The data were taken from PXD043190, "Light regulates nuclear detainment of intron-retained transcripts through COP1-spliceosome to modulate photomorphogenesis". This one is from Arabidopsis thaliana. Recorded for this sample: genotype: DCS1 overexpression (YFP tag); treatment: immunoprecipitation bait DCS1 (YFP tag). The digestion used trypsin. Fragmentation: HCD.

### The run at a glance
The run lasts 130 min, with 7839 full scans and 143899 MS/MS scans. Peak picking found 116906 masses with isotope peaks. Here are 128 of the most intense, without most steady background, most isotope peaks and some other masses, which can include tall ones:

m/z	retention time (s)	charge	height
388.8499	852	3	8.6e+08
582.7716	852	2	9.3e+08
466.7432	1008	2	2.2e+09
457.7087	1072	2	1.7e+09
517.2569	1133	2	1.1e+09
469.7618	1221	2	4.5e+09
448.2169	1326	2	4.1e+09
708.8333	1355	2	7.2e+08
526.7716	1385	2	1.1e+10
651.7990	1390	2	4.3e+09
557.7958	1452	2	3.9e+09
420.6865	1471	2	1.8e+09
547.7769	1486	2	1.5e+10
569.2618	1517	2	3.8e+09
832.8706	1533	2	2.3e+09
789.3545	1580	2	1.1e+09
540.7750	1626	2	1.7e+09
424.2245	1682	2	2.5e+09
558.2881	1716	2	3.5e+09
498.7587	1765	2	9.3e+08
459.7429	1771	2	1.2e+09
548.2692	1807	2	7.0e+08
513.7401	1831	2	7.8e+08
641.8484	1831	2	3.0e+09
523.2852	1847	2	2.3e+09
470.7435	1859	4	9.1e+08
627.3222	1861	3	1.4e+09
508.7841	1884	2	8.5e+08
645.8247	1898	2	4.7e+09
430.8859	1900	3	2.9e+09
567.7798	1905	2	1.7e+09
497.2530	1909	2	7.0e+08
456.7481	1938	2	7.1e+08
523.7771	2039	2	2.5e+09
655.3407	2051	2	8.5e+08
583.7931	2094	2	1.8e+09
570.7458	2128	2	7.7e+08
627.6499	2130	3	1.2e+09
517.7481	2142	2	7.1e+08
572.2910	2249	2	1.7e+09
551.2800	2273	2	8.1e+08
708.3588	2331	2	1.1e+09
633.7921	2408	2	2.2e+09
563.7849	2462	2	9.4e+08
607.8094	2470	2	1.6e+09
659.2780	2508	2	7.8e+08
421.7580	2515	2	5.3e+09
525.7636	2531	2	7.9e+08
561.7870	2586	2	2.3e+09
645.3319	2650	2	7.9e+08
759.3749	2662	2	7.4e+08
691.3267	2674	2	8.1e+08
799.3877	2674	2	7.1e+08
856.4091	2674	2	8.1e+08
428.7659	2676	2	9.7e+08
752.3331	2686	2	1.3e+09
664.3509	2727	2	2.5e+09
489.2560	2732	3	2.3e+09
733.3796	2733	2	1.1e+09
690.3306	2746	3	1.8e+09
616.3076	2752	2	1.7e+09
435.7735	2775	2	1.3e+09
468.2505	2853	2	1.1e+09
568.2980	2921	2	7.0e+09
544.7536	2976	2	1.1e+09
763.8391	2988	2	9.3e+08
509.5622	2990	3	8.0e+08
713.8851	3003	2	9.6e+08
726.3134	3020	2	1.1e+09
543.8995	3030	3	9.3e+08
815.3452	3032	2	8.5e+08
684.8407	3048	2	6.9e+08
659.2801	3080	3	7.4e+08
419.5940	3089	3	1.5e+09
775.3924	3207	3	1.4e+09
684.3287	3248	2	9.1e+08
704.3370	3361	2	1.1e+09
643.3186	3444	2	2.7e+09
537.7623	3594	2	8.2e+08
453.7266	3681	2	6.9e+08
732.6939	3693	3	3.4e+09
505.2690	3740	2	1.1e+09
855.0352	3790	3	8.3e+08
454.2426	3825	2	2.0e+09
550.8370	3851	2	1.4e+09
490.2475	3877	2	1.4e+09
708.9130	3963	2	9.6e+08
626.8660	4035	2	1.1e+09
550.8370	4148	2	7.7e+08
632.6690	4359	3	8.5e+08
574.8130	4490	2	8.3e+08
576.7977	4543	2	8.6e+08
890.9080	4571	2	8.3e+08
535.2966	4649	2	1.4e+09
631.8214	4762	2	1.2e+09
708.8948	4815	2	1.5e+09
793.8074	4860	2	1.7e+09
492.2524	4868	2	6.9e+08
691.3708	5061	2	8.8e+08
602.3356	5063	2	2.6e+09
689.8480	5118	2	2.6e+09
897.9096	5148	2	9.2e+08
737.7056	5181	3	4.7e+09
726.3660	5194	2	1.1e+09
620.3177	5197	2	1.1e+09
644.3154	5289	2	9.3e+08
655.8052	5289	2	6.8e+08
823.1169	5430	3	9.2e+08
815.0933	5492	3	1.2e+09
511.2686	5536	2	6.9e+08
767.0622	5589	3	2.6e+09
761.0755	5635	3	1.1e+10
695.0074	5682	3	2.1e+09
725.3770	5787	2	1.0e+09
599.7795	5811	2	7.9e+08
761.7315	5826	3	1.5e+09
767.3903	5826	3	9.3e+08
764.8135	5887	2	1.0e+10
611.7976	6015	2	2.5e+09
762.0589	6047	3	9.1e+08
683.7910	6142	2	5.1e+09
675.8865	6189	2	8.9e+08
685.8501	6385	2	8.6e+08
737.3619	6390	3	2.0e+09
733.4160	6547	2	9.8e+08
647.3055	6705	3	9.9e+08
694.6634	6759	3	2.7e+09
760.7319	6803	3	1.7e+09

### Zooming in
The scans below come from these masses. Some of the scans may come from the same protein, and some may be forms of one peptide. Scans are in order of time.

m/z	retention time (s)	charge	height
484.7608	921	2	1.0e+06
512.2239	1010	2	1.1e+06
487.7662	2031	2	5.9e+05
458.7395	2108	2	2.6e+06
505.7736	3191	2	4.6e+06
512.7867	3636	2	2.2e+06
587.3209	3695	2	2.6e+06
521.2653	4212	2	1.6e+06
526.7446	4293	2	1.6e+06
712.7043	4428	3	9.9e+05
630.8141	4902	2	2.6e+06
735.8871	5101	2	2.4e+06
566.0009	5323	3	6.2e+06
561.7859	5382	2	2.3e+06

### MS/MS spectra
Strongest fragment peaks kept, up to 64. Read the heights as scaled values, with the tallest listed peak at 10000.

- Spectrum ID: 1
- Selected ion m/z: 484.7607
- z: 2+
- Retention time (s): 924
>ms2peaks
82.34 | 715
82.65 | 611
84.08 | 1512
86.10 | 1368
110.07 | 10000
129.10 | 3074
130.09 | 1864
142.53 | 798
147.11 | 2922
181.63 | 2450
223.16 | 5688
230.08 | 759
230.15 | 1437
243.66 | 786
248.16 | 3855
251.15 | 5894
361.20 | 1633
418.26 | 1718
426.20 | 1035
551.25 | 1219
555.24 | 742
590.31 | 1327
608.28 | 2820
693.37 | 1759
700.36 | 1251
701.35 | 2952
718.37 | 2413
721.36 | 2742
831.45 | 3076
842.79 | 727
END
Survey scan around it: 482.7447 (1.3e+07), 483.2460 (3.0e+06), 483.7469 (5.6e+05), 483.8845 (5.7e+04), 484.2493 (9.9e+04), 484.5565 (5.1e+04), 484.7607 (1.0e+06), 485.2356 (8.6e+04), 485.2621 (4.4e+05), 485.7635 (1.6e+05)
Call: HLQGDGITK [confident]
Matched peaks:
mz,ion
110.07,imm(H)
251.15,b2
223.16,a2
248.16,y2
831.45,y8
129.10,y1-H2O
701.35,y7-NH3
147.11,y1
608.28,b6
721.36,b7
718.37,y7
130.09,y1-NH3
693.37,a7
418.26,y4
361.20,b3-H2O
84.08,imm(K-NH3)
230.15,y2-H2O
86.10,imm(L/I)
590.31,y6
700.36,y7-H2O
551.25,b5
230.08,internal GDG

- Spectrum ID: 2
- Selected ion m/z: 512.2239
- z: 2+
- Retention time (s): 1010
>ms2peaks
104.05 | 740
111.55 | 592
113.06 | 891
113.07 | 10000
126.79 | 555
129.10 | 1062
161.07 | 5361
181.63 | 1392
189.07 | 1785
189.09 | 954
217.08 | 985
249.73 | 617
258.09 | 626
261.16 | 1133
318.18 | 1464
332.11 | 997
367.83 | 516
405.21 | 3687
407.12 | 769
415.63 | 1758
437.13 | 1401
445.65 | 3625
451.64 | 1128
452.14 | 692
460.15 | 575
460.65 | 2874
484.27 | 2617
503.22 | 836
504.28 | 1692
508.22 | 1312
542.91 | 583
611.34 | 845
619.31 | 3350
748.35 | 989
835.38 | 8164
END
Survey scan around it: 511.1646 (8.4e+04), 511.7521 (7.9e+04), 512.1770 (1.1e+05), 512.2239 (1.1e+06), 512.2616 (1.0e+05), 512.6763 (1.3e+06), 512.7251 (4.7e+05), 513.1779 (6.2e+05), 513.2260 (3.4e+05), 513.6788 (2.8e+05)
Call: GMSEDVSGNK [confident]
Matched peaks:
mz,ion
835.38,y8
161.07,a2
405.21,y4
619.31,y6
189.07,b2
504.28,y5
318.18,y3
261.16,y2
129.10,y1-H2O
332.11,internal SED
748.35,y7
217.08,internal SE
189.09,internal SE-CO
503.22,parent-H2O++
104.05,imm(M)
258.09,b3-H2O

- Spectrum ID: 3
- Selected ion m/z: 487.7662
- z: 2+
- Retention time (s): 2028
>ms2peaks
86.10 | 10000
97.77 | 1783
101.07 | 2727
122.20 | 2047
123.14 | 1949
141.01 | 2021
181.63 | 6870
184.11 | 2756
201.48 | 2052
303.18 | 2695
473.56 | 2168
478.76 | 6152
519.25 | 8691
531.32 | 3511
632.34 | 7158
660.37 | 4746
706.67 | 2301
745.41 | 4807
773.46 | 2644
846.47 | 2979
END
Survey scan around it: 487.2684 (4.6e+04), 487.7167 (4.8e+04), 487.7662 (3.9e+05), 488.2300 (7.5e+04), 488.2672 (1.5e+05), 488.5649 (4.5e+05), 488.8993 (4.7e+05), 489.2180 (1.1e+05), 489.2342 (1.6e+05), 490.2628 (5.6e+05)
Call: QTILSEAGR [confident]
Matched peaks:
mz,ion
86.10,imm(L/I)
519.25,y5
632.34,y6
478.76,parent-H2O++
745.41,y7
846.47,y8
101.07,a1
303.18,y3

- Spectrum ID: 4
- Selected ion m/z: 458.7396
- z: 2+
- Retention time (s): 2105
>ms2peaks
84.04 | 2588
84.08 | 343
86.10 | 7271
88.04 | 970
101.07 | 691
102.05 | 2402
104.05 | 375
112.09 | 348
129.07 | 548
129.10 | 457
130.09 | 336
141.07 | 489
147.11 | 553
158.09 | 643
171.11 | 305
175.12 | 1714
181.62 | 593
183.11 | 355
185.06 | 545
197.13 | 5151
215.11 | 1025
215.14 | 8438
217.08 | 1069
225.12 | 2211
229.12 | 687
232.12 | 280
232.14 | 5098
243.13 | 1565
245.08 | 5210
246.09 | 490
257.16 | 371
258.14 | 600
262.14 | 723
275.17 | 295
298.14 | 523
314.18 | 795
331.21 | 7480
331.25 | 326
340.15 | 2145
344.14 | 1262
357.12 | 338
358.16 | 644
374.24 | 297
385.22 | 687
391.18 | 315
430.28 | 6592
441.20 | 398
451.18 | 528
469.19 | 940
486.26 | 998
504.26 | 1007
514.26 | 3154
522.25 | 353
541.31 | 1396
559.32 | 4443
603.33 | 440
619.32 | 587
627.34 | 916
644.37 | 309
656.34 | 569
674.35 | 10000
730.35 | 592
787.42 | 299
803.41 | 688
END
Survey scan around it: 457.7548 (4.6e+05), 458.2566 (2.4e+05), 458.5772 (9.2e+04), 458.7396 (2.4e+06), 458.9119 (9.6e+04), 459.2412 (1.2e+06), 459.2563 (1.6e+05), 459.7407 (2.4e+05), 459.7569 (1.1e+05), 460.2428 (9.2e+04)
Call: ELDEVVGR [confident]
Matched peaks:
mz,ion
674.35,y6
215.14,a2
331.21,y3
86.10,imm(L/I)
430.28,y4
245.08,internal DE
232.14,y2
559.32,y5
84.04,imm(E-H2O)
102.05,a1
225.12,b2-H2O
340.15,b3-H2O
175.12,y1
243.13,b2
541.31,y5-H2O
344.14,internal DEV
217.08,internal DE-CO
215.11,y2-NH3
88.04,imm(D)
469.19,b4-H2O
314.18,y3-NH3
229.12,internal LD
358.16,b3
158.09,y1-NH3
112.09,imm(R-NH3)
787.42,y7
Probable co-eluting peptide: RVEELQMNVQK (3+, m/z 458.58): y1 147.11, y2 275.17, y3 374.24, b3 385.22, b4 514.26, y5 619.32, b5 627.34

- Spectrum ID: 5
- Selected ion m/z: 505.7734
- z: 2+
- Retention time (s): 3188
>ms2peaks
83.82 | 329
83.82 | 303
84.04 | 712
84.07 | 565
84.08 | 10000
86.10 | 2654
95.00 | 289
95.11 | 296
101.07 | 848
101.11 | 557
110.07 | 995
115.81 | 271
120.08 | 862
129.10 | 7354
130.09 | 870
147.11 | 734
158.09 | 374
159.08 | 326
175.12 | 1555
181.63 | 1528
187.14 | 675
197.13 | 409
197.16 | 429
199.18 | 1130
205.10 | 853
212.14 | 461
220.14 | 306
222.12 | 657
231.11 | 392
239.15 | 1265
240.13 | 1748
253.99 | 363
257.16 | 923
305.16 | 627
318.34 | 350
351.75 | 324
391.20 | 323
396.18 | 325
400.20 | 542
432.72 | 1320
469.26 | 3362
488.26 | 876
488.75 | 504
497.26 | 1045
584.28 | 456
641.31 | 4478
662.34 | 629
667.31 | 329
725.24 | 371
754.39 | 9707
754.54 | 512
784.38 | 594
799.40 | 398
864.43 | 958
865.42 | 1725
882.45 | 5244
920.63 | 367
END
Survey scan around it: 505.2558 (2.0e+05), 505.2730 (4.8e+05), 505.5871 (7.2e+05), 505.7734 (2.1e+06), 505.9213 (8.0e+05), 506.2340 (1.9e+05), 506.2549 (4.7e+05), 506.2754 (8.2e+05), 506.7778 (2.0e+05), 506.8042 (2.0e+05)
Call: KQLGDFFR [confident]
Matched peaks:
mz,ion
84.08,imm(K-NH3)
754.39,y6
882.45,y7
641.31,y5
469.26,y3
86.10,imm(L/I)
240.13,b2-NH3
865.42,y7-NH3
175.12,y1
432.72,y7-H2O++
239.15,b2-H2O
497.26,parent-NH3++
864.43,y7-H2O
257.16,b2
120.08,imm(F)
101.07,imm(Q)
84.04,imm(Q-NH3)
305.16,y2-NH3
101.11,a1
584.28,y4
158.09,y1-NH3

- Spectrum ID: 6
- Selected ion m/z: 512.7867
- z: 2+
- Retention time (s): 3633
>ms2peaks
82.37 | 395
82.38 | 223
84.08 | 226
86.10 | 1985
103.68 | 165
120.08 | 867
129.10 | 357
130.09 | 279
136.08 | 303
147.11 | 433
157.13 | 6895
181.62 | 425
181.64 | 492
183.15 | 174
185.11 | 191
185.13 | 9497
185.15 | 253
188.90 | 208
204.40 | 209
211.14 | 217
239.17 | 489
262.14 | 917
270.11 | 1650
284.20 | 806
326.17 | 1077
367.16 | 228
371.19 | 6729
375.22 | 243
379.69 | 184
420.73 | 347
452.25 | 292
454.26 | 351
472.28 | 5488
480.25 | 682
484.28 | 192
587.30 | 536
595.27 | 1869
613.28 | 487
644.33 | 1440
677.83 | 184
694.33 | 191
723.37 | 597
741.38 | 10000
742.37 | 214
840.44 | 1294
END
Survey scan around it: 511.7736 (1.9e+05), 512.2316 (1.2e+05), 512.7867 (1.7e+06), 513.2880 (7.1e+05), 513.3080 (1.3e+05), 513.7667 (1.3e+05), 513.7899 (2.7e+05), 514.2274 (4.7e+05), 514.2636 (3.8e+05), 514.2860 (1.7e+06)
Call: AIVPGDPLDK [confident]
Matched peaks:
mz,ion
741.38,y7
185.13,b2
157.13,a2
371.19,y7++
472.28,y4
86.10,imm(L/I)
595.27,internal PGDPLD
270.11,internal PGD
644.33,y6
840.44,y8
326.17,internal DPL
262.14,y2
284.20,b3
480.25,internal PGDPL
723.37,y7-H2O
587.30,y5
147.11,y1
129.10,y1-H2O
454.26,y4-H2O
420.73,y8++
130.09,y1-NH3
375.22,y3
367.16,internal PGDP
84.08,imm(K-NH3)
211.14,internal PL
183.15,internal PL-CO

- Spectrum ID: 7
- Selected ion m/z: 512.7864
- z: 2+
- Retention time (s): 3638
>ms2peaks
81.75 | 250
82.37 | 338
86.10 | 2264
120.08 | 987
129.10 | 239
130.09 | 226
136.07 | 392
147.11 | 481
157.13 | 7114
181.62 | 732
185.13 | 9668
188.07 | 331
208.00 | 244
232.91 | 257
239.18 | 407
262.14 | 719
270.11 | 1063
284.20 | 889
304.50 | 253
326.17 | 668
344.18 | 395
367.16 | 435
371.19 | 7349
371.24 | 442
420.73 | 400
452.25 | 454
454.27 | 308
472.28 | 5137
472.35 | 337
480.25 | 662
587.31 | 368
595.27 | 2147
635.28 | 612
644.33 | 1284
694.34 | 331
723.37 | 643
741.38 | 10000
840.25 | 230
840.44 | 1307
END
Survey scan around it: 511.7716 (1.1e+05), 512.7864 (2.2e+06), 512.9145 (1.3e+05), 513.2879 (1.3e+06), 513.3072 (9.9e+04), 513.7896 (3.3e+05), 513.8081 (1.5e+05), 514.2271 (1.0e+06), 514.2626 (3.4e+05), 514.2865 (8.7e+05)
Same precursor as scan 6 and at about the same time. The peaks in common include that scan's y2, y4, y5, y6, y7, y7++, y8 and y8++.
Call: AIVPGDPLDK [confident]
Matched peaks:
mz,ion
741.38,y7
185.13,b2
371.19,y7++
157.13,a2
472.28,y4
86.10,imm(L/I)
595.27,internal PGDPLD
840.44,y8
644.33,y6
270.11,internal PGD
284.20,b3
262.14,y2
326.17,internal DPL
480.25,internal PGDPL
723.37,y7-H2O
147.11,y1
367.16,internal PGDP
420.73,y8++
587.31,y5
454.27,y4-H2O
129.10,y1-H2O
130.09,y1-NH3

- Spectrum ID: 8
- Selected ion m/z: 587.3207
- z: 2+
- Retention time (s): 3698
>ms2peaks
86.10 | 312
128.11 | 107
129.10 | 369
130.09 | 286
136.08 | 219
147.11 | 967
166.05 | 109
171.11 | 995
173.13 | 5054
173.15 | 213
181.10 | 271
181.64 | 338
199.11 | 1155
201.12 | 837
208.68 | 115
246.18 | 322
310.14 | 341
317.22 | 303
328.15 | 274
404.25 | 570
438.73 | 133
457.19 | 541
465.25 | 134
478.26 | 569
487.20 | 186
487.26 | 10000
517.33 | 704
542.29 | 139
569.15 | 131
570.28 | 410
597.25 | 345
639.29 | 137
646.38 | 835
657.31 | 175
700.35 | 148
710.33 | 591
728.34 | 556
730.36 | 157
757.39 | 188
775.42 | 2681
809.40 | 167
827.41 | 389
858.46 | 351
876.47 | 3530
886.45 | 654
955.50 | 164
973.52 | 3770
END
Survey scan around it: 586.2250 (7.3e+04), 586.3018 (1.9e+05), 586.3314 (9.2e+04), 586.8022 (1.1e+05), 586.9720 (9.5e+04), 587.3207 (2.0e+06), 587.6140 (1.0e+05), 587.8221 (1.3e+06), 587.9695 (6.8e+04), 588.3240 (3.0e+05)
Call: SLPTEELSAVK [confident]
Matched peaks:
mz,ion
487.26,y9++
173.13,a2
973.52,y9
876.47,y8
775.42,y7
199.11,internal PT
171.11,internal AV
147.11,y1
201.12,b2
646.38,y6
517.33,y5
404.25,y4
478.26,y9-H2O++
457.19,internal PTEE
570.28,internal PTEEL
129.10,y1-H2O
858.46,y8-H2O
310.14,internal PTE-H2O
246.18,y2
86.10,imm(L/I)
317.22,y3
130.09,y1-NH3
328.15,internal PTE
181.10,internal PT-H2O
657.31,b6
955.50,y9-H2O
438.73,y8++

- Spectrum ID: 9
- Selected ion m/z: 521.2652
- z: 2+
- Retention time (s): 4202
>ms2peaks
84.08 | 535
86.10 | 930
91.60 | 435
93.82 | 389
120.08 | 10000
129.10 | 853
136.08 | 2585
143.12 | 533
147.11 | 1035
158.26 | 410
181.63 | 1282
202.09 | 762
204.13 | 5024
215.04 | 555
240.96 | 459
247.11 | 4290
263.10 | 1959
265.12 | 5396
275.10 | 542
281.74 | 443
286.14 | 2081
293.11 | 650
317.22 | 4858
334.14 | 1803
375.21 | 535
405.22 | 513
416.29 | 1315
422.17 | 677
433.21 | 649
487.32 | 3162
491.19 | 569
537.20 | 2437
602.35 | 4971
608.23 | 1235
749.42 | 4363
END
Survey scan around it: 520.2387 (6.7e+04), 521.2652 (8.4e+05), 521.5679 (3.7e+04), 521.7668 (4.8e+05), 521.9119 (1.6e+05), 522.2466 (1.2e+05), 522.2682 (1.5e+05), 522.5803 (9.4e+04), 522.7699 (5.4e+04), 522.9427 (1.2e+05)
Call: EYFDAVIGK [confident]
Matched peaks:
mz,ion
120.08,imm(F)
265.12,a2
204.13,y2
602.35,y6
317.22,y3
749.42,y7
487.32,y5
136.08,imm(Y)
537.20,b4-H2O
286.14,internal DAV
263.10,internal FD
334.14,internal FDA
416.29,y4
608.23,b5-H2O
147.11,y1
86.10,imm(L/I)
129.10,y1-H2O
422.17,b3-H2O
293.11,b2
433.21,internal FDAV
275.10,b2-H2O
375.21,y7++
84.08,imm(K-NH3)

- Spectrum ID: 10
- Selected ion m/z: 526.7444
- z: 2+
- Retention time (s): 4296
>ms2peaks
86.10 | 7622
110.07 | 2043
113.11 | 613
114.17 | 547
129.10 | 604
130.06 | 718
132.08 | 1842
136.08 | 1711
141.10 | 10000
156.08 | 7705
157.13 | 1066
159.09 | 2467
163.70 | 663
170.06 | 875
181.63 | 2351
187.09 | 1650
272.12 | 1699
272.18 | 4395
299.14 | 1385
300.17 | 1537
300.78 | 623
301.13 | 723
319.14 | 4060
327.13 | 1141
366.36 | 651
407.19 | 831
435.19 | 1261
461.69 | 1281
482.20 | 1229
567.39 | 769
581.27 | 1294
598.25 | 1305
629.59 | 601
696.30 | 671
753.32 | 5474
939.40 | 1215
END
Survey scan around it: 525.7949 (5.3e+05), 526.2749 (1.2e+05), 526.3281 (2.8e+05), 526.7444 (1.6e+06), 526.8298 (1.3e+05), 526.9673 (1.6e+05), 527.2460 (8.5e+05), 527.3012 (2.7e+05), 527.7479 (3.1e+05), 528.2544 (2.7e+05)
Call: LWGDVYYH [confident]
Matched peaks:
mz,ion
156.08,y1
86.10,imm(L/I)
753.32,y6
272.18,a2
319.14,y2
159.09,imm(W)
110.07,imm(H)
136.08,imm(Y)
272.12,internal GDV
300.17,b2
299.14,internal YY-CO
581.27,y4
435.19,internal GDVY
482.20,y3
939.40,y7
327.13,internal YY
301.13,y2-H2O
696.30,y5

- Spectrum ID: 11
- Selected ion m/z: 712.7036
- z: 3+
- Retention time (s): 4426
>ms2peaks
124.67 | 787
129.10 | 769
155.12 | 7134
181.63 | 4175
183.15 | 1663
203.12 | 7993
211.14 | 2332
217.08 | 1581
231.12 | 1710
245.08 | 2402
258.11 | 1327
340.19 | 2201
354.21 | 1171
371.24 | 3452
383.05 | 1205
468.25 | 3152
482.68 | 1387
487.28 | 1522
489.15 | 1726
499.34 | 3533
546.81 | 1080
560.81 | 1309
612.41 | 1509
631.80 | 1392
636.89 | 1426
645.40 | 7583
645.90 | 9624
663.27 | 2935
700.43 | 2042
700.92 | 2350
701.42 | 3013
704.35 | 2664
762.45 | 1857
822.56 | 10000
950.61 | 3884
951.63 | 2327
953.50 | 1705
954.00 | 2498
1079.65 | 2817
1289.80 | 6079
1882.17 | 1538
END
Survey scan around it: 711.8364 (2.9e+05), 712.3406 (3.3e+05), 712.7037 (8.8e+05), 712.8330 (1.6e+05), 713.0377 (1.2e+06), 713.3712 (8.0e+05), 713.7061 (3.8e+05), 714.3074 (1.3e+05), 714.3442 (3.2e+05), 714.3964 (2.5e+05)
Call: VMDEDEQPLEQPIIKPVR [probable]
Matched peaks:
mz,ion
822.56,y7
645.90,y11++ iso1
203.12,a2
645.40,y11++
1289.80,y11
950.61,y8
499.34,y4
371.24,y3
468.25,internal EQPL
701.42,y12-NH3++ iso1
1079.65,y9
954.00,y16++ iso1
245.08,internal DE
700.92,y12-NH3++
211.14,internal PL
340.19,internal PLE
700.43,y12-H2O++
489.15,internal DEDE
231.12,b2
953.50,y16++
183.15,internal PL-CO
217.08,internal DE-CO
612.41,y5
636.89,y11-NH3++
258.11,internal EQ
354.21,y3-NH3

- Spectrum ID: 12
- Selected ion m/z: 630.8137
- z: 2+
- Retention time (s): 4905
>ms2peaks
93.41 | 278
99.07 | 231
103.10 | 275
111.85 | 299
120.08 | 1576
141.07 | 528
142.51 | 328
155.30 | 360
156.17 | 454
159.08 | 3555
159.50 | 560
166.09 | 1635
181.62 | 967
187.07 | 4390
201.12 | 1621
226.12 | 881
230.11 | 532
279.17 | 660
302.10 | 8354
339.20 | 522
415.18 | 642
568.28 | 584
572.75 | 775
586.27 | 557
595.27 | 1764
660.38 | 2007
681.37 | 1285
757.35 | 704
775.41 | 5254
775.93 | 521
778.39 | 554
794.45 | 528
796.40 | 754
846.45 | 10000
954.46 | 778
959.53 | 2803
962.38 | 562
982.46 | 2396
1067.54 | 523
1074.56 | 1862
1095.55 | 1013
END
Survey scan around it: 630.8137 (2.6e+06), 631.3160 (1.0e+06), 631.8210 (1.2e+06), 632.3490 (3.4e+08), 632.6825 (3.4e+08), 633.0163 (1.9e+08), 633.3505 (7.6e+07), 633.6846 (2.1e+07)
Call: DADLADRPQLF [confident]
Matched peaks:
mz,ion
846.45,y7
302.10,b3
775.41,y6
187.07,b2
159.08,a2
959.53,y8
982.46,b9
660.38,y5
1074.56,y9
166.09,y1
120.08,imm(F)
1095.55,b10
226.12,internal PQ
954.46,a9
757.35,b7
279.17,y2
415.18,b4
1067.54,a10
339.20,internal PQL

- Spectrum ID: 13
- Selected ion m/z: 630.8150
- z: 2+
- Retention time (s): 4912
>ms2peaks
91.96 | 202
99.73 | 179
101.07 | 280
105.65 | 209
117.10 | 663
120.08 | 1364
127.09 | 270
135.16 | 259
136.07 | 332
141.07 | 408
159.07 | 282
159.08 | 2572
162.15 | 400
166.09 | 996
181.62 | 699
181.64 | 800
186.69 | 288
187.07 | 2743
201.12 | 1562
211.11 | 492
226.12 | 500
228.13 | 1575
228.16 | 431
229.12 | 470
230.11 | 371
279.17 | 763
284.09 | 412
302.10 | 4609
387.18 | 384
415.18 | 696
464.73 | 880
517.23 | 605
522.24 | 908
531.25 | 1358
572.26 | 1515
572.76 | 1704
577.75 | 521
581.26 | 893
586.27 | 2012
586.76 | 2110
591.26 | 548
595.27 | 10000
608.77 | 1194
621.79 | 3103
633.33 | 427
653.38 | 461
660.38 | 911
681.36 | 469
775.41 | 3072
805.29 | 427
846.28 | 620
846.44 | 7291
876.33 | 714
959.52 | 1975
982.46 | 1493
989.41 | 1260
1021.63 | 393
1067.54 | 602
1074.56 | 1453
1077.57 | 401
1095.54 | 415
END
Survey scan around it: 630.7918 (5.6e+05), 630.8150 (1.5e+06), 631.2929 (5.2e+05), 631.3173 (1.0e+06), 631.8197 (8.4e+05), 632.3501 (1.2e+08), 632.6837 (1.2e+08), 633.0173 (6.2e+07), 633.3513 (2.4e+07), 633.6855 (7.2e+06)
The same precursor as scan 12 and at about the same time. Shared peaks include scan 12's b10, y1, y2, y5, y6, y7, y8 and y9.
Call: DADLADRPQLF [confident]
Matched peaks:
mz,ion
846.44,y7
302.10,b3
775.41,y6
187.07,b2
159.08,a2
959.52,y8
201.12,internal DL-CO
982.46,b9
1074.56,y9
120.08,imm(F)
166.09,y1
660.38,y5
279.17,y2
415.18,b4
1067.54,a10
226.12,internal PQ
229.12,internal DL
1095.54,b10
284.09,b3-H2O
387.18,a4
101.07,imm(Q)

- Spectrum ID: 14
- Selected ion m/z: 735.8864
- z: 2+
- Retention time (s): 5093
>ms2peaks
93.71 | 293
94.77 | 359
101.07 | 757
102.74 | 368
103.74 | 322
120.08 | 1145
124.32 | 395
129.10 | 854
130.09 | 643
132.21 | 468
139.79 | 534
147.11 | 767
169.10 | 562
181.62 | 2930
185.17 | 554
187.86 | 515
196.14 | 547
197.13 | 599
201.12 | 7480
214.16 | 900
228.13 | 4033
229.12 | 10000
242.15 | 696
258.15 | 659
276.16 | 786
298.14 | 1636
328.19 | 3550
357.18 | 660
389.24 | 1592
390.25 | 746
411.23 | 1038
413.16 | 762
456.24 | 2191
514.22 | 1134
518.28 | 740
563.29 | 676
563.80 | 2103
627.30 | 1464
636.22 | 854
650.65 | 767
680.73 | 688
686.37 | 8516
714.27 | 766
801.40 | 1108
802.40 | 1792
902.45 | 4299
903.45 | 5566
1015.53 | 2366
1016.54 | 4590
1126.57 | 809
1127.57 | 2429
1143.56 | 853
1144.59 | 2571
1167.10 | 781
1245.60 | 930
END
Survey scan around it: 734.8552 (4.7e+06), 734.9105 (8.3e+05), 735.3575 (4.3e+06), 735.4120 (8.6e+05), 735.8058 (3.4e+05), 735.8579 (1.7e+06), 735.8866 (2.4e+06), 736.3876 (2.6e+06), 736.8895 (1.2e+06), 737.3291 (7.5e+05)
Call: DLVQITDPAEIEK [confident]
Matched peaks:
mz,ion
229.12,b2
686.37,y6
201.12,a2
902.45,y8
228.13,internal VQ
328.19,b3
1015.53,y9
456.24,b4
298.14,internal PAE
389.24,y3
801.40,y7
411.23,internal PAEI
214.16,internal QI-CO
129.10,y1-H2O
1126.57,y10-NH3
276.16,y2
147.11,y1
101.07,imm(Q)
518.28,y4
242.15,internal QI
563.29,y10-H2O++
258.15,y2-H2O
130.09,y1-NH3
169.10,internal PA

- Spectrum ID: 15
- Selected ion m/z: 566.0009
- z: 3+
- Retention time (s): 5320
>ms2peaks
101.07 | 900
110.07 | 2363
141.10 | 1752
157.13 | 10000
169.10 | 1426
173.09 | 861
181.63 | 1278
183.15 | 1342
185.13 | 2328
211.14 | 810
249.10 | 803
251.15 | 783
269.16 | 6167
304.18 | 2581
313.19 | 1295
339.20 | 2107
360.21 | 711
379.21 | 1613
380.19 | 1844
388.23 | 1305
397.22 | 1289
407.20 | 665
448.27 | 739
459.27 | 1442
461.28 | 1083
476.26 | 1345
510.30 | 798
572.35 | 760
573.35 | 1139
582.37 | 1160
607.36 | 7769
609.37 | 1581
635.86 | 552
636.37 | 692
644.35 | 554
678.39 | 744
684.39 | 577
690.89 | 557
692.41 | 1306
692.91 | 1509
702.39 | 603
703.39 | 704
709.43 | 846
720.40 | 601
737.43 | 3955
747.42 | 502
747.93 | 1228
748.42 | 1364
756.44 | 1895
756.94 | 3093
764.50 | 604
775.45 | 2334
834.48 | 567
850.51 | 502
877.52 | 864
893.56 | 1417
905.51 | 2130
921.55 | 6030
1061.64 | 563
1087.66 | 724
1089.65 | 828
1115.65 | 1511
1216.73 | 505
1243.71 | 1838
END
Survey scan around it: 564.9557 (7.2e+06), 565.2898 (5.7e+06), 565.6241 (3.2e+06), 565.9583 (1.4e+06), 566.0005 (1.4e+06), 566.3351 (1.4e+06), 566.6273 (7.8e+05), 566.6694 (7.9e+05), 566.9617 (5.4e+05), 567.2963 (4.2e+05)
Call: AIQLRPLEPAPIQHL [confident]
Matched peaks:
mz,ion
157.13,a2
607.36,y5
269.16,y2
921.55,b8
756.94,y13++ iso1
304.18,y5++
110.07,imm(H)
775.45,y7
185.13,b2
339.20,internal PIQ
756.44,y13++
380.19,y3-NH3
141.10,internal PA-CO
379.21,y3-H2O
692.91,y12++ iso1
169.10,internal PA
893.56,a8
748.42,y13-NH3++ iso1
476.26,internal PIQH
183.15,internal PL-CO
692.41,y12++
388.23,y7++
313.19,b3
397.22,y3
747.93,y13-NH3++
582.37,b5
461.28,b8++
101.07,imm(Q)
1089.65,b10
211.14,internal PL
510.30,y4
251.15,y2-H2O
678.39,y6
636.37,y11++ iso1
644.35,internal PAPIQH
635.86,y11++
747.42,y13-H2O++

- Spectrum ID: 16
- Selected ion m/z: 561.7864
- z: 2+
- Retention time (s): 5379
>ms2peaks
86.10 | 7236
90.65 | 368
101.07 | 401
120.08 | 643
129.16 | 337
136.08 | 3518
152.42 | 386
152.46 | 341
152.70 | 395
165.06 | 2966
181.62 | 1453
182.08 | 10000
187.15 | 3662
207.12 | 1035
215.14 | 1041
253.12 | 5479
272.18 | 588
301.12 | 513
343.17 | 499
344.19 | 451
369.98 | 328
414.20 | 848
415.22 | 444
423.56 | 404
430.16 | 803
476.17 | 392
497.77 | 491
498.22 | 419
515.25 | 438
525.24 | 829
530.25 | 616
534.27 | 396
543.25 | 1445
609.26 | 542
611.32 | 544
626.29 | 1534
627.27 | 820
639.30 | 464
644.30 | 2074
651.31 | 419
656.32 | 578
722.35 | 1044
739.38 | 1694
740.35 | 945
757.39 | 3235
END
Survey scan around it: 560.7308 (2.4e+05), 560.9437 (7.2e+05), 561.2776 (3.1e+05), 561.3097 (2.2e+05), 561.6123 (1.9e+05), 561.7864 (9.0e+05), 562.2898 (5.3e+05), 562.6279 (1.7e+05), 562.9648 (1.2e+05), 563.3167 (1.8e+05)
Call: TIEADNLIAY [confident]
Matched peaks:
mz,ion
182.08,y1
86.10,imm(L/I)
253.12,y2
187.15,a2
136.08,imm(Y)
757.39,b7
644.30,b6
739.38,b7-H2O
626.29,b6-H2O
215.14,b2
740.35,b7-NH3
414.20,internal ADNL
627.27,b6-NH3
430.16,internal EADN
530.25,b5
301.12,internal ADN
343.17,internal DNL
344.19,b3
415.22,b4

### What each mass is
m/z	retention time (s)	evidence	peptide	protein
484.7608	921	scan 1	HLQGDGITK	CYP79F1 (or a close relative)
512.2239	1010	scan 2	GMSEDVSGNK	CLO (or a close relative)
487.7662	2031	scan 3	QTILSEAGR	SAC4
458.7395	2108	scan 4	ELDEVVGR	CYP79F1
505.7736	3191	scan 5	KQLGDFFR	CLO
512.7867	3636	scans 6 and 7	AIVPGDPLDK	CLO (or a close relative)
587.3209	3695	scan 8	SLPTEELSAVK	Dynein beta chain, ciliary protein (Q9LIF6)
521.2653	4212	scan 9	EYFDAVIGK	GATB
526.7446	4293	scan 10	LWGDVYYH	CLO (or a close relative)
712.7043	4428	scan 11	VMDEDEQPLEQPIIKPVR	CLO
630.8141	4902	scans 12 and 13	DADLADRPQLF	CYP79F1
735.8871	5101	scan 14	DLVQITDPAEIEK	GATB
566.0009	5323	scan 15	AIQLRPLEPAPIQHL	CLO (or a close relative)
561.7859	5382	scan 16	TIEADNLIAY	CYP79F1 (or a close relative)

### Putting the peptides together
- Scans 1, 4, 12, 13 and 16: 4 peptides of Dihomomethionine N-hydroxylase (CYP79F1, Q949U1). These scans cover residues 109-119, 165-174, 358-365 and 444-452 of its 538 residues. 2 of the peptides could also come from a close relative.
- Scans 2, 5, 6, 7, 10, 11 and 15: 6 peptides of 110 kDa U5 small nuclear ribonucleoprotein component CLO (CLO, Q9LNC5). These scans cover residues 91-108, 357-364, 726-733, 919-943 and 956-965 of its 987 residues. 4 of the peptides could also come from a close relative.
- Scans 9 and 14: 2 peptides of Glutamyl-tRNA(Gln) amidotransferase subunit B, chloroplastic/mitochondrial (GATB, Q9FV81). These scans cover residues 399-407 and 482-494 of its 550 residues.